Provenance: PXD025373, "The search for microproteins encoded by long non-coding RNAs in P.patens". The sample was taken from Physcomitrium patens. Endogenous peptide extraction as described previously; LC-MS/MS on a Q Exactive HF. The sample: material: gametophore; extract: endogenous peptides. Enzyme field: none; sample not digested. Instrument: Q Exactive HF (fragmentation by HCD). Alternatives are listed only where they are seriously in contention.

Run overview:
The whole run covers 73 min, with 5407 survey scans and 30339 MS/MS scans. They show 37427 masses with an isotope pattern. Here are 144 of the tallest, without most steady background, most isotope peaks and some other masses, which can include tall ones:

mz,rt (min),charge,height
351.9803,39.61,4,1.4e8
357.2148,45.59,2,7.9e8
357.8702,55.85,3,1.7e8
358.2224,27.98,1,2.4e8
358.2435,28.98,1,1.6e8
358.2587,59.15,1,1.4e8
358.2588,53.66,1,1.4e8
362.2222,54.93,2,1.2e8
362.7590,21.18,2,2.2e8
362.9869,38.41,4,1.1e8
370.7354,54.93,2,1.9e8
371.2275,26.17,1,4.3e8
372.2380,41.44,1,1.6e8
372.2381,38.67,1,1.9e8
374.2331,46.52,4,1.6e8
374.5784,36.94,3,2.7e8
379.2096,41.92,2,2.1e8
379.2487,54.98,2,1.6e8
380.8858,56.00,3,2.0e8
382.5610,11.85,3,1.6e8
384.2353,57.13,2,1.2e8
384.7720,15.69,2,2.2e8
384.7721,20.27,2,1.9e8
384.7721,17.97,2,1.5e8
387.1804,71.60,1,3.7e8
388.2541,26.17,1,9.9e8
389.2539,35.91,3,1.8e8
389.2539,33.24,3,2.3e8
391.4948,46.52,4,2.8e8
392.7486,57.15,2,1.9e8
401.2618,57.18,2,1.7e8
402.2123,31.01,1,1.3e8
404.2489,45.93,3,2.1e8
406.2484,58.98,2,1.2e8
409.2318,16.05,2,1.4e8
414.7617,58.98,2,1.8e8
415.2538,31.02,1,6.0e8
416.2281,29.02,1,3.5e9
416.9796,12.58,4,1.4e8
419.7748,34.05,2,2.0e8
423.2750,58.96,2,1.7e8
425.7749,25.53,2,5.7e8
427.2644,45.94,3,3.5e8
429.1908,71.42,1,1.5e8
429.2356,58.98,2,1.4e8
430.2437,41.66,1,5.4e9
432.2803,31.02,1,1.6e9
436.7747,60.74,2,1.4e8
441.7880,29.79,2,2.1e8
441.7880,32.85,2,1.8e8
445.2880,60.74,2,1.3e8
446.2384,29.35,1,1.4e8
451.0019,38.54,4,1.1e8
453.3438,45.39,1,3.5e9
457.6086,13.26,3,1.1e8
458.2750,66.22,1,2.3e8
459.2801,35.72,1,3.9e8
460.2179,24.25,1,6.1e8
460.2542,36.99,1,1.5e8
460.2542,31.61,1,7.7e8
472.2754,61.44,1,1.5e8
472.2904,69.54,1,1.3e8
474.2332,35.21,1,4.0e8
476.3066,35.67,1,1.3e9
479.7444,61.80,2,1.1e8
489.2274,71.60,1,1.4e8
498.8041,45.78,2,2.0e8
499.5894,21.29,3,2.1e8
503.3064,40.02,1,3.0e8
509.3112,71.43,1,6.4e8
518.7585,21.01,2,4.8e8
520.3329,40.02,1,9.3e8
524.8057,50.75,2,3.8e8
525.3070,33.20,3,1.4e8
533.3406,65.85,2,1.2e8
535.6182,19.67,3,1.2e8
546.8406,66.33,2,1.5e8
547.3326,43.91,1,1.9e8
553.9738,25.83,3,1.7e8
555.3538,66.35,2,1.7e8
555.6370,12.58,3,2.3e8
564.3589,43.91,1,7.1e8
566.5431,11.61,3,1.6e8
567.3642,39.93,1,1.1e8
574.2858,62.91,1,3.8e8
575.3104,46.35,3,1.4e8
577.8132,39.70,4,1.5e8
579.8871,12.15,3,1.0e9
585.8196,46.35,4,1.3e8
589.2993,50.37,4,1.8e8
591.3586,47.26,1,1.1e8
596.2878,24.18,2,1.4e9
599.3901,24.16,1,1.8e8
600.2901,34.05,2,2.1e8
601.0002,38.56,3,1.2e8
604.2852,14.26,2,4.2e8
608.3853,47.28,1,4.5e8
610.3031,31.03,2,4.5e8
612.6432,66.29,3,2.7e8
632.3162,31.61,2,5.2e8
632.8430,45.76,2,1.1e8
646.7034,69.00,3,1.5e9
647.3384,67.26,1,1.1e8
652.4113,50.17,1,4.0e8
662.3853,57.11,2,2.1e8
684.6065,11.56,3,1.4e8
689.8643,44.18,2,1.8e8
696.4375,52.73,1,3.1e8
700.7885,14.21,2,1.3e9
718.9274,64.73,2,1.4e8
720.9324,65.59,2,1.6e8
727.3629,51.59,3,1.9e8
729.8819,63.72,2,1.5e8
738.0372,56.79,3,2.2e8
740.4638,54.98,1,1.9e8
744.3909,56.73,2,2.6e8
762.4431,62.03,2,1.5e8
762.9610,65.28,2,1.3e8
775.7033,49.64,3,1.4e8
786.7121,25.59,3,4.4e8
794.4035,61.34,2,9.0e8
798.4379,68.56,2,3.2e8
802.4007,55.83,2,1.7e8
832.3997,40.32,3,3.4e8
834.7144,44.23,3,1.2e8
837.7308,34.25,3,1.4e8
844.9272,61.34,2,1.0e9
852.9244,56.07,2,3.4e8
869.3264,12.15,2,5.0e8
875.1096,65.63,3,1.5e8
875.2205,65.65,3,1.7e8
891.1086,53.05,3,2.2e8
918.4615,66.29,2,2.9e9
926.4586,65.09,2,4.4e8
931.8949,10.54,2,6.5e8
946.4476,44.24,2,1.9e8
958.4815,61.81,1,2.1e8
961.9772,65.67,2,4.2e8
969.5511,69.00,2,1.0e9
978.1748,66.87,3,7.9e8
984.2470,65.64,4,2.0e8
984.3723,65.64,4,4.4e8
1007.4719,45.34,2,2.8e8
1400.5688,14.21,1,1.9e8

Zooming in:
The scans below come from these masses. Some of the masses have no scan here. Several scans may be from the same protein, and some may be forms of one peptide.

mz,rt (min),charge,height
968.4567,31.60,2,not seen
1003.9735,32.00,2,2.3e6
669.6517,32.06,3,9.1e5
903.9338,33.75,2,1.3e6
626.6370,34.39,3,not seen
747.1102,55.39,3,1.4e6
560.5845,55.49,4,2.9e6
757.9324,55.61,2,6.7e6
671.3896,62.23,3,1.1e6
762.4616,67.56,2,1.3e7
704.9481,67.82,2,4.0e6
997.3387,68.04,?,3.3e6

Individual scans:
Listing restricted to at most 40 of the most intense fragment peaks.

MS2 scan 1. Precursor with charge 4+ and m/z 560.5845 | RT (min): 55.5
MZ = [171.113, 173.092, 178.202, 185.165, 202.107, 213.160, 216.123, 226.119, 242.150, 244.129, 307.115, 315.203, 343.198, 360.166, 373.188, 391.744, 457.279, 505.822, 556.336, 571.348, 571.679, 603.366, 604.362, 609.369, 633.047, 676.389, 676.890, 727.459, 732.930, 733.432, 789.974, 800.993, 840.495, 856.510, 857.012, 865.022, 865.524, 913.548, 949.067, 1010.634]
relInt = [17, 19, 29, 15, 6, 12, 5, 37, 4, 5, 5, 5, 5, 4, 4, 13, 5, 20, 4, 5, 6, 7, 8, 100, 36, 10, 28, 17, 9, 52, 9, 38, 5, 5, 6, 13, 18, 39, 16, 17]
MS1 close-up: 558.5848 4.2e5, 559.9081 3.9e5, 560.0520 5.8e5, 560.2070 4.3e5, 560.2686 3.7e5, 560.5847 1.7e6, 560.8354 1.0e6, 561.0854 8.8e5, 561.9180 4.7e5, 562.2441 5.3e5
Putative peptide: ATAVAPQFTTLKPLGDRILVK
Est. probability: 90%
Assigned peaks: 171.11 (AV internal) | 173.09 (b2) | 185.17 (LV-CO internal) | 213.16 (LV internal) | 226.12 (b3-H2O) | 242.15 (AVA internal) | 244.13 (b3) | 315.20 (a4) | 343.20 (b4) | 373.19 (PQF internal) | 391.74 (y7-H2O++) | 505.82 (y9++) | 609.37 (y16+++) | 633.05 (y17+++) | 727.46 (y13++) | 800.99 (y14++) | 856.51 (y15-NH3++) | 857.01 (y15-NH3++ M+1) | 865.02 (y15++) | 865.52 (y15++ M+1) | 913.55 (y16++) | 949.07 (y17++) | 1010.63 (y9)

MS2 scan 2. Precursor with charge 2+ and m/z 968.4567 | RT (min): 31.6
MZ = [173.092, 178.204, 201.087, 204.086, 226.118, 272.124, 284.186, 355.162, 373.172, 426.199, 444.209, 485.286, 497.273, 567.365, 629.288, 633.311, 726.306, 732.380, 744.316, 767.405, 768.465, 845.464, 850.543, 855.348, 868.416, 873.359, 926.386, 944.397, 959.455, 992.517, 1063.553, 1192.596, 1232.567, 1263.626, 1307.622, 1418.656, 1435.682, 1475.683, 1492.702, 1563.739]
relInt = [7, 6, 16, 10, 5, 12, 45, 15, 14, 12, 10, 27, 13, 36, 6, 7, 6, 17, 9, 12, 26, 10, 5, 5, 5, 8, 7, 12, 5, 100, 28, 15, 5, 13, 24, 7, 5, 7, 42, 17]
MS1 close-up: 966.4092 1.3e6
Putative peptide: AEATAGQDEAPQGNVHVLE
Est. probability: 99%
Assigned peaks: 173.09 (a2) | 201.09 (b2) | 226.12 (PQ internal) | 272.12 (b3) | 355.16 (b4-H2O) | 373.17 (b4) | 426.20 (b5-H2O) | 444.21 (b5) | 497.27 (y4) | 629.29 (b7) | 633.31 (PQGNVH internal) | 726.31 (b8-H2O) | 744.32 (b8) | 767.41 (y7) | 855.35 (b9-H2O) | 868.42 (y17++) | 873.36 (b9) | 926.39 (b10-H2O) | 944.40 (b10) | 959.46 (prec-H2O++) | 992.52 (y9) | 1063.55 (y10) | 1192.60 (y11) | 1307.62 (y12) | 1418.66 (y13-NH3) | 1435.68 (y13) | 1475.68 (y14-NH3) | 1492.70 (y14) | 1563.74 (y15)

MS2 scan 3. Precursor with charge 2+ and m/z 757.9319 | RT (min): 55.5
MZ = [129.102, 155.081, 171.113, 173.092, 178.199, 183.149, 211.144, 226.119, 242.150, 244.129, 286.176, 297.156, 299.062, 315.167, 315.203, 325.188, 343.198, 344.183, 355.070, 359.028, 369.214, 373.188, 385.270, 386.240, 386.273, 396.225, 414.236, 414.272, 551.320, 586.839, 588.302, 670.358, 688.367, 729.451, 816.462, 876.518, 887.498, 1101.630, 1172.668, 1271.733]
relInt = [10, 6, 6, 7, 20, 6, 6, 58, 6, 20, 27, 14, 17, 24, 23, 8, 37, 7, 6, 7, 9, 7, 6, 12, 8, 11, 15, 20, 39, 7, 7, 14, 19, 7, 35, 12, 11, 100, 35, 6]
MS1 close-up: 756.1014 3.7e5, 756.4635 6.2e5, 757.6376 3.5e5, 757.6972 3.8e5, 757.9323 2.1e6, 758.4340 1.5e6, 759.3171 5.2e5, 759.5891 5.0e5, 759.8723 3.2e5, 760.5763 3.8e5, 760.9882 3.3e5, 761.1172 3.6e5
Against scan 1, the neutral mass is about 724.46 Da lighter. Shared peaks include scan 1's b2, b3 and b4. Moved by the same mass, divided by the ion's charge: that scan's y9 to 286.18 (y3 here), y16++ to 551.32 (y10++ here), y17++ to 586.84 (y11++ here).
Putative peptide: ATAVAPQFTTLKPLG
Est. probability: 99%
Assigned peaks: 155.08 (b2-H2O) | 171.11 (y2-H2O) | 173.09 (b2) | 183.15 (PL-CO internal) | 211.14 (PL internal) | 226.12 (b3-H2O) | 242.15 (AVA internal) | 244.13 (b3) | 286.18 (y3) | 297.16 (APQ internal) | 315.20 (a4) | 325.19 (b4-H2O) | 343.20 (b4) | 373.19 (PQF internal) | 386.24 (a5) | 396.23 (b5-H2O) | 414.24 (b5) | 414.27 (y4) | 551.32 (y10++) | 586.84 (y11++) | 688.37 (PQFTTL internal) | 729.45 (y7) | 876.52 (y8) | 1101.63 (y10) | 1172.67 (y11) | 1271.73 (y12)

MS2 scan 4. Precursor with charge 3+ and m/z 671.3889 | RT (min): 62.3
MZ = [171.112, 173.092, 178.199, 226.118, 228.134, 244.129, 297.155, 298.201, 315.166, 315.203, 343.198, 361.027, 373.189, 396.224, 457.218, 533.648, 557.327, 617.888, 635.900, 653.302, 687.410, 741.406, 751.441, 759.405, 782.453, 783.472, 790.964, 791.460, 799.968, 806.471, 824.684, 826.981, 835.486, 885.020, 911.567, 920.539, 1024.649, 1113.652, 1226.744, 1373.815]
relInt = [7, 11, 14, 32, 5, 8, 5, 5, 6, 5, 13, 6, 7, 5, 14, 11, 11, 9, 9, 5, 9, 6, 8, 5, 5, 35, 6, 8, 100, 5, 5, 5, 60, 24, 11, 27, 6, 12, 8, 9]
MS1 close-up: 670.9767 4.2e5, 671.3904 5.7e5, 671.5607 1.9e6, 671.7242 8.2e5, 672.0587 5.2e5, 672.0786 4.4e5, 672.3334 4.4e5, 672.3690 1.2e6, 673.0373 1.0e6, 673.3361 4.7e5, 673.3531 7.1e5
Relative to scan 1, the neutral mass is about 227.16 Da lighter. Shared peaks include scan 1's b2, b3 and b4. Shifted by that mass, divided by the ion's charge: that scan's y9 to 783.47 (y7 here), y14++ to 687.41 (y12++ here), y15++ to 751.44 (y13++ here), y16++ to 799.97 (y14++ here), y17++ to 835.49 (y15++ here).
Putative peptide: ATAVAPQFTTLKPLGDRIL
Est. probability: 99%
Assigned peaks: 171.11 (AV internal) | 173.09 (b2) | 226.12 (b3-H2O) | 244.13 (b3) | 297.16 (APQ internal) | 315.20 (a4) | 343.20 (b4) | 373.19 (PQF internal) | 396.22 (b5-H2O) | 687.41 (y12++) | 751.44 (y13++) | 783.47 (y7) | 790.96 (y14-H2O++) | 791.46 (y14-NH3++) | 799.97 (y14++) | 835.49 (y15++) | 885.02 (y16++) | 911.57 (y8) | 920.54 (y17++) | 1024.65 (y9) | 1226.74 (y11) | 1373.82 (y12)

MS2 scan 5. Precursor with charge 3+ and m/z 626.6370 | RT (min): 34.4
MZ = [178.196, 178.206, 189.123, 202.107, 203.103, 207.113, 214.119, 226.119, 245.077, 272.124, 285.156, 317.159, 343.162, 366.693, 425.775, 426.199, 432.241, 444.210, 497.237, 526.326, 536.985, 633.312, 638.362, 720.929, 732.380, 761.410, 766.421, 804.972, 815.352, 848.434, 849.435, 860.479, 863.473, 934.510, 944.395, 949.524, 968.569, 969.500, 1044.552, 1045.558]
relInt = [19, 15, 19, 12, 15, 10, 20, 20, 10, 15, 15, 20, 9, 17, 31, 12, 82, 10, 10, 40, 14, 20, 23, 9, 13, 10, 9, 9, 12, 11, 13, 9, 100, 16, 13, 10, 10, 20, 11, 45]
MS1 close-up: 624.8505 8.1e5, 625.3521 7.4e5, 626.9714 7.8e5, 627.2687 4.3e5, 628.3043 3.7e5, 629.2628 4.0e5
Putative peptide: AAEATAGQDEAPQGNVHVL
Est. probability: 90%
Assigned peaks: 214.12 (NV internal) | 226.12 (PQ internal) | 245.08 (DE internal) | 272.12 (b3) | 343.16 (b4) | 426.20 (b5-H2O) | 432.24 (y8++) | 444.21 (b5) | 497.24 (b6-H2O) | 633.31 (PQGNVH internal) | 638.36 (y6) | 766.42 (y7) | 815.35 (b9) | 863.47 (y8) | 934.51 (y9) | 944.40 (b10)

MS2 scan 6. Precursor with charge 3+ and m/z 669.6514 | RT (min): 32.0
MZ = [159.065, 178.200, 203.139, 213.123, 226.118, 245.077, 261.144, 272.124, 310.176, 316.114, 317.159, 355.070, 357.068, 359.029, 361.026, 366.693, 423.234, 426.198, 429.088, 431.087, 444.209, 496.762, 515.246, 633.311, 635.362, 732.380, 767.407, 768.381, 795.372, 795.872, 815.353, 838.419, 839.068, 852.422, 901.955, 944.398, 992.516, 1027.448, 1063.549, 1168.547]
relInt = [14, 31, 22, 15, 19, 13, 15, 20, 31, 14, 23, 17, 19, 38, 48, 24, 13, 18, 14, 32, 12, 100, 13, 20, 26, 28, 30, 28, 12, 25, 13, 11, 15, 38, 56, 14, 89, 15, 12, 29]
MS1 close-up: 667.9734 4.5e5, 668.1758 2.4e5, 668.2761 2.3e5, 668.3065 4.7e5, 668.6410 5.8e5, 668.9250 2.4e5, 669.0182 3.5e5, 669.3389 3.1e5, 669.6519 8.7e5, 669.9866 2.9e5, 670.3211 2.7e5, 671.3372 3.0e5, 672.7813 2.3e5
Relative to scan 2, this peptide measures about 71.03 Da heavier. Shared peaks include scan 2's y7, y9 and y10. Shifted by that mass: that scan's b2 to 272.12 (b3 here), b4 to 444.21 (b5 here), b5 to 515.25 (b6 here), b8 to 815.35 (b9 here), b9 to 944.40 (b10 here).
Putative peptide: AAEATAGQDEAPQGNVHVLE
Est. probability: 90%
Assigned peaks: 261.14 (y2) | 272.12 (b3) | 316.11 (DEA internal) | 426.20 (b5-H2O) | 444.21 (b5) | 496.76 (y9++) | 515.25 (b6) | 633.31 (PQGNVH internal) | 767.41 (y7) | 815.35 (b9) | 944.40 (b10) | 992.52 (y9) | 1063.55 (y10)

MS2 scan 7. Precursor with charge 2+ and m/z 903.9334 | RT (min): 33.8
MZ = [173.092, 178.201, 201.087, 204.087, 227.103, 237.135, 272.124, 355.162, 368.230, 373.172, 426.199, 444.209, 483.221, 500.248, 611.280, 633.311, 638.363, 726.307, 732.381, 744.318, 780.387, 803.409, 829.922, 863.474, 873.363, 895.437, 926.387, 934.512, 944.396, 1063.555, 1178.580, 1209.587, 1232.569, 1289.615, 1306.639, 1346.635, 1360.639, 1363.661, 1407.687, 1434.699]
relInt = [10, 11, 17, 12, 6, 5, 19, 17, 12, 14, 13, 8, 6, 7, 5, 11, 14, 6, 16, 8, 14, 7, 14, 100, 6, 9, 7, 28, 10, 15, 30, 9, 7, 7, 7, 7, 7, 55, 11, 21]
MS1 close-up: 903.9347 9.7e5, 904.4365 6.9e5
Relative to scan 5, the neutral mass is about 71.04 Da lighter. Shared peaks include scan 5's y6, y8 and y9. Moved by the same mass: that scan's b3 to 201.09 (b2 here), b4 to 272.12 (b3 here), b5 to 373.17 (b4 here), b9 to 744.32 (b8 here), b10 to 873.36 (b9 here).
Putative peptide: AEATAGQDEAPQGNVHVL
Est. probability: 99%
Assigned peaks: 173.09 (a2) | 201.09 (b2) | 237.14 (VH internal) | 272.12 (b3) | 355.16 (b4-H2O) | 368.23 (y3) | 373.17 (b4) | 426.20 (b5-H2O) | 444.21 (b5) | 483.22 (b6-H2O) | 611.28 (b7-H2O) | 633.31 (PQGNVH internal) | 638.36 (y6) | 726.31 (b8-H2O) | 744.32 (b8) | 863.47 (y8) | 873.36 (b9) | 926.39 (b10-H2O) | 934.51 (y9) | 944.40 (b10) | 1063.56 (y10) | 1178.58 (y11) | 1289.62 (y12-NH3) | 1306.64 (y12) | 1346.64 (y13-NH3) | 1363.66 (y13) | 1434.70 (y14)

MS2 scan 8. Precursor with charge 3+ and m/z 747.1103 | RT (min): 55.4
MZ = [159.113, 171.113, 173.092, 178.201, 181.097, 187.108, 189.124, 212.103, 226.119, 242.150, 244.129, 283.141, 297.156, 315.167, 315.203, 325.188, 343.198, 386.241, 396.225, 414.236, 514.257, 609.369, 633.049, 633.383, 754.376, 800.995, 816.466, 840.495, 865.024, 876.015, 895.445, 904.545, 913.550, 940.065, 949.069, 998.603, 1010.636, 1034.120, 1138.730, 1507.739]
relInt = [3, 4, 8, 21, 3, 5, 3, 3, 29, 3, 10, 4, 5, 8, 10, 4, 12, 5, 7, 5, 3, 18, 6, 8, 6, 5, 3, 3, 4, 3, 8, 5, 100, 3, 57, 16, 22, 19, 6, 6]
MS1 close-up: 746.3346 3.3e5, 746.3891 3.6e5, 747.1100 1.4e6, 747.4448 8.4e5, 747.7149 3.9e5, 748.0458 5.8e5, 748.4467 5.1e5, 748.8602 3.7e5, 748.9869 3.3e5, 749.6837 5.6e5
Same neutral mass as scan 1, in a different charge state and at about the same time. The peaks in common include that scan's b2, b3, b4, y9, y14++, y15++, y16++ and y17++.
Putative peptide: ATAVAPQFTTLKPLGDRILVK
Est. probability: 90%
Assigned peaks: 171.11 (AV internal) | 173.09 (b2) | 226.12 (b3-H2O) | 242.15 (AVA internal) | 244.13 (b3) | 297.16 (APQ internal) | 315.20 (a4) | 325.19 (b4-H2O) | 343.20 (b4) | 386.24 (a5) | 396.23 (b5-H2O) | 414.24 (b5) | 801.00 (y14++) | 865.02 (y15++) | 904.55 (y16-H2O++) | 913.55 (y16++) | 940.07 (y17-H2O++) | 949.07 (y17++) | 998.60 (y18++) | 1010.64 (y9) | 1034.12 (y19++) | 1138.73 (y10)

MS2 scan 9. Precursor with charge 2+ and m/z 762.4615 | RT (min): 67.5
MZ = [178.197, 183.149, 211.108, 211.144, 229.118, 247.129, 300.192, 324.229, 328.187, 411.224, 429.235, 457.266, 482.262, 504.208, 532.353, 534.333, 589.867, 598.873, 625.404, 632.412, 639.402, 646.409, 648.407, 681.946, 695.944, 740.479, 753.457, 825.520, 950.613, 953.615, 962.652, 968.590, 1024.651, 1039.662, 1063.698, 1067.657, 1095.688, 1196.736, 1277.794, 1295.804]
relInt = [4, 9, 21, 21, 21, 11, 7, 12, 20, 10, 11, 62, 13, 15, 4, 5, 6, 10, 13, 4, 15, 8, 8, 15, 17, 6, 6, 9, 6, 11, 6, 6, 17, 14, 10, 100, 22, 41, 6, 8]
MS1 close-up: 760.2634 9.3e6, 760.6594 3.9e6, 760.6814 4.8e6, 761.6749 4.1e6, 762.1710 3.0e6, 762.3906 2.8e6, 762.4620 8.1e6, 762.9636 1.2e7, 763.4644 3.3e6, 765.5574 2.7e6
Putative peptide: (+42.01)-SVVTAAKRLVPLLD
Est. probability: 99%
Assigned peaks: 183.15 (PL-CO internal) | 211.11 (b2-H2O) | 211.14 (PL internal) | 229.12 (b2) | 247.13 (y2) | 300.19 (a3) | 324.23 (PLL internal) | 328.19 (b3) | 411.22 (b4-H2O) | 429.24 (b4) | 457.27 (y4) | 482.26 (b5-H2O) | 534.33 (b10++) | 589.87 (y11-H2O++) | 598.87 (y11++) | 639.40 (b12++) | 648.41 (y12++) | 695.94 (b13++) | 753.46 (prec-H2O++) | 825.52 (y7) | 953.62 (y8) | 968.59 (b9) | 1024.65 (y9) | 1039.66 (a10) | 1067.66 (b10) | 1095.69 (y10) | 1196.74 (y11) | 1277.79 (b12) | 1295.80 (y12)

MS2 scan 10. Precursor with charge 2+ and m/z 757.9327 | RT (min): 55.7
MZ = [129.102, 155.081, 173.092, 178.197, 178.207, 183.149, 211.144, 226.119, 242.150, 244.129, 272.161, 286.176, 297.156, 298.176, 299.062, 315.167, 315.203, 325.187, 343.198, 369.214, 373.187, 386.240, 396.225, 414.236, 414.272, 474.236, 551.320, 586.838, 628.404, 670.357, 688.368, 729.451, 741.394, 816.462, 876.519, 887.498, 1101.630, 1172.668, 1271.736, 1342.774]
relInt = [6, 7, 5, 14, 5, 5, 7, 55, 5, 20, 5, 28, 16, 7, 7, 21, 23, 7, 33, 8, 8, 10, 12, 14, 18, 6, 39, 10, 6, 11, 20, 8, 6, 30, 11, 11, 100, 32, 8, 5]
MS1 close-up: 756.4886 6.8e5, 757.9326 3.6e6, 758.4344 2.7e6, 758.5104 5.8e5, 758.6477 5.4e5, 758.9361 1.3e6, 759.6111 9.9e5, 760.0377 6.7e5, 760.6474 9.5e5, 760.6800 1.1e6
Same precursor as scan 3 and at about the same time. Shared peaks include that scan's y4, y7, y8, y10, y10++, y11, y11++ and y12.
Putative peptide: ATAVAPQFTTLKPLG
Est. probability: 99%
Assigned peaks: 155.08 (b2-H2O) | 173.09 (b2) | 183.15 (PL-CO internal) | 211.14 (PL internal) | 226.12 (b3-H2O) | 242.15 (AVA internal) | 244.13 (b3) | 272.16 (TAV internal) | 286.18 (y3) | 297.16 (APQ internal) | 315.20 (a4) | 325.19 (b4-H2O) | 343.20 (b4) | 373.19 (PQF internal) | 386.24 (a5) | 396.23 (b5-H2O) | 414.24 (b5) | 414.27 (y4) | 474.24 (PQFT internal) | 551.32 (y10++) | 586.84 (y11++) | 628.40 (y6) | 688.37 (PQFTTL internal) | 729.45 (y7) | 876.52 (y8) | 1101.63 (y10) | 1172.67 (y11) | 1271.74 (y12) | 1342.77 (y13)

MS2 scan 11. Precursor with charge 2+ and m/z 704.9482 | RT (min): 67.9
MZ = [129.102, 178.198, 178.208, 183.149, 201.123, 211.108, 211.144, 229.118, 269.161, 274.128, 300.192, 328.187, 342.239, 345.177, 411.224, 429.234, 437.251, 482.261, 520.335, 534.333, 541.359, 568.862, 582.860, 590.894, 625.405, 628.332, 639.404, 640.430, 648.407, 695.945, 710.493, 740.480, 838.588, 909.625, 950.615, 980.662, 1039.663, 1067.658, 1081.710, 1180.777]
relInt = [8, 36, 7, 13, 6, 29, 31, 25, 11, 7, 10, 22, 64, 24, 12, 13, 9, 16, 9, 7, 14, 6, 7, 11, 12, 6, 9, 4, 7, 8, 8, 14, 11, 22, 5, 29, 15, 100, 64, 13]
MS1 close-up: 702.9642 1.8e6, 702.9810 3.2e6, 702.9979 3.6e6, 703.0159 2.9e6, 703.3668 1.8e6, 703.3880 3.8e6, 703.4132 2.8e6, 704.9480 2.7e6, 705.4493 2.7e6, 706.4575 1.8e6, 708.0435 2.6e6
Compared with scan 9, the neutral mass is about 115.03 Da lighter. Shared peaks include scan 9's b2, b3, b4, b10, b10++ and b12++. Moved by the same mass: that scan's y4 to 342.24 (y3 here), y7 to 710.49 (y6 here), y8 to 838.59 (y7 here), y9 to 909.63 (y8 here), y10 to 980.66 (y9 here).
Putative peptide: (+42.01)-SVVTAAKRLVPLL
Est. probability: 99%
Assigned peaks: 183.15 (PL-CO internal) | 201.12 (a2) | 211.11 (b2-H2O) | 211.14 (PL internal) | 229.12 (b2) | 300.19 (a3) | 328.19 (b3) | 342.24 (y3) | 411.22 (b4-H2O) | 429.23 (b4) | 482.26 (b5-H2O) | 534.33 (b10++) | 541.36 (y10++) | 582.86 (b11++) | 590.89 (y11++) | 639.40 (b12++) | 640.43 (y12++) | 695.95 (prec-H2O++) | 710.49 (y6) | 838.59 (y7) | 909.63 (y8) | 980.66 (y9) | 1039.66 (a10) | 1067.66 (b10) | 1081.71 (y10) | 1180.78 (y11)

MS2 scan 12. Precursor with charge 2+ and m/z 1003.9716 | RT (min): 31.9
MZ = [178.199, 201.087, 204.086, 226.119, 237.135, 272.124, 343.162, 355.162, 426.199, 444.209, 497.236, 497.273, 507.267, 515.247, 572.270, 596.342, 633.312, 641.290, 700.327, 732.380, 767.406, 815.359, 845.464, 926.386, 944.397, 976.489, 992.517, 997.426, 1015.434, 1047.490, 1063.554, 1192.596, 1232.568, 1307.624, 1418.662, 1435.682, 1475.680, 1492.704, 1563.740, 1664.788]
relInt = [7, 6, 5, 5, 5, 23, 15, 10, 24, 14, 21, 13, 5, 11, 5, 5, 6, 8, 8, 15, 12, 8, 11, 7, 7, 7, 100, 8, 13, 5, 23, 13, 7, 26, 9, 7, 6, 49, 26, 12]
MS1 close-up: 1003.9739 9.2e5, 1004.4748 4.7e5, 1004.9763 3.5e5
Same neutral mass as scan 6, in a different charge state and at about the same time. The peaks in common include that scan's b3, b5, b6, b9, b10, y7, y9 and y10.
Putative peptide: AAEATAGQDEAPQGNVHVLE
Est. probability: 99%
Assigned peaks: 201.09 (AE internal) | 226.12 (PQ internal) | 237.14 (VH internal) | 272.12 (b3) | 343.16 (b4) | 426.20 (b5-H2O) | 444.21 (b5) | 497.24 (b6-H2O) | 497.27 (y4) | 515.25 (b6) | 572.27 (b7) | 596.34 (y5) | 633.31 (PQGNVH internal) | 700.33 (b8) | 767.41 (y7) | 815.36 (b9) | 926.39 (b10-H2O) | 944.40 (b10) | 992.52 (y9) | 997.43 (b11-H2O) | 1015.43 (b11) | 1063.55 (y10) | 1192.60 (y11) | 1307.62 (y12) | 1418.66 (y13-NH3) | 1435.68 (y13) | 1475.68 (y14-NH3) | 1492.70 (y14) | 1563.74 (y15) | 1664.79 (y16)

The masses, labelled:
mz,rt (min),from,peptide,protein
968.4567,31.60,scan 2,AEATAGQDEAPQGNVHVLE,Uncharacterized protein (A0A2K1KEH9)
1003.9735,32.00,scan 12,AAEATAGQDEAPQGNVHVLE,Uncharacterized protein (A0A2K1KEH9)
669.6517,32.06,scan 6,AAEATAGQDEAPQGNVHVLE,Uncharacterized protein (A0A2K1KEH9)
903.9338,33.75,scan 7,AEATAGQDEAPQGNVHVL,Uncharacterized protein (A0A2K1KEH9)
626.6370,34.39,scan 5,AAEATAGQDEAPQGNVHVL,Uncharacterized protein (A0A2K1KEH9)
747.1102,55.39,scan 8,ATAVAPQFTTLKPLGDRILVK,"20 kDa chaperonin, chloroplastic (A9RJ48)"
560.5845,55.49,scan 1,ATAVAPQFTTLKPLGDRILVK,"20 kDa chaperonin, chloroplastic (A9RJ48)"
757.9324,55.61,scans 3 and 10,ATAVAPQFTTLKPLG,"20 kDa chaperonin, chloroplastic (A9RJ48)"
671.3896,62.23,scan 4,ATAVAPQFTTLKPLGDRIL,"20 kDa chaperonin, chloroplastic (A9RJ48)"
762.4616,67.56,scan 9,(+42.01)-SVVTAAKRLVPLLD,Protein groES (A9RGM5)
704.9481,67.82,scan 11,(+42.01)-SVVTAAKRLVPLL,Protein groES (A9RGM5)
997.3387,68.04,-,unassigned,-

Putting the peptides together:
- Scans 1, 3, 4, 8 and 10: 3 peptides of 20 kDa chaperonin, chloroplastic (LOC112274733, A9RJ48). These scans cover residues 55-75 of its 256 residues.
- Scans 2, 5, 6, 7 and 12: 4 peptides of Uncharacterized protein (LOC112283607, A0A2K1KEH9). These scans cover residues 69-88 of its 189 residues.
- Scans 9 and 11: 2 peptides of Protein groES (LOC112286121, A9RGM5). These scans cover residues 2-15 of its 105 residues.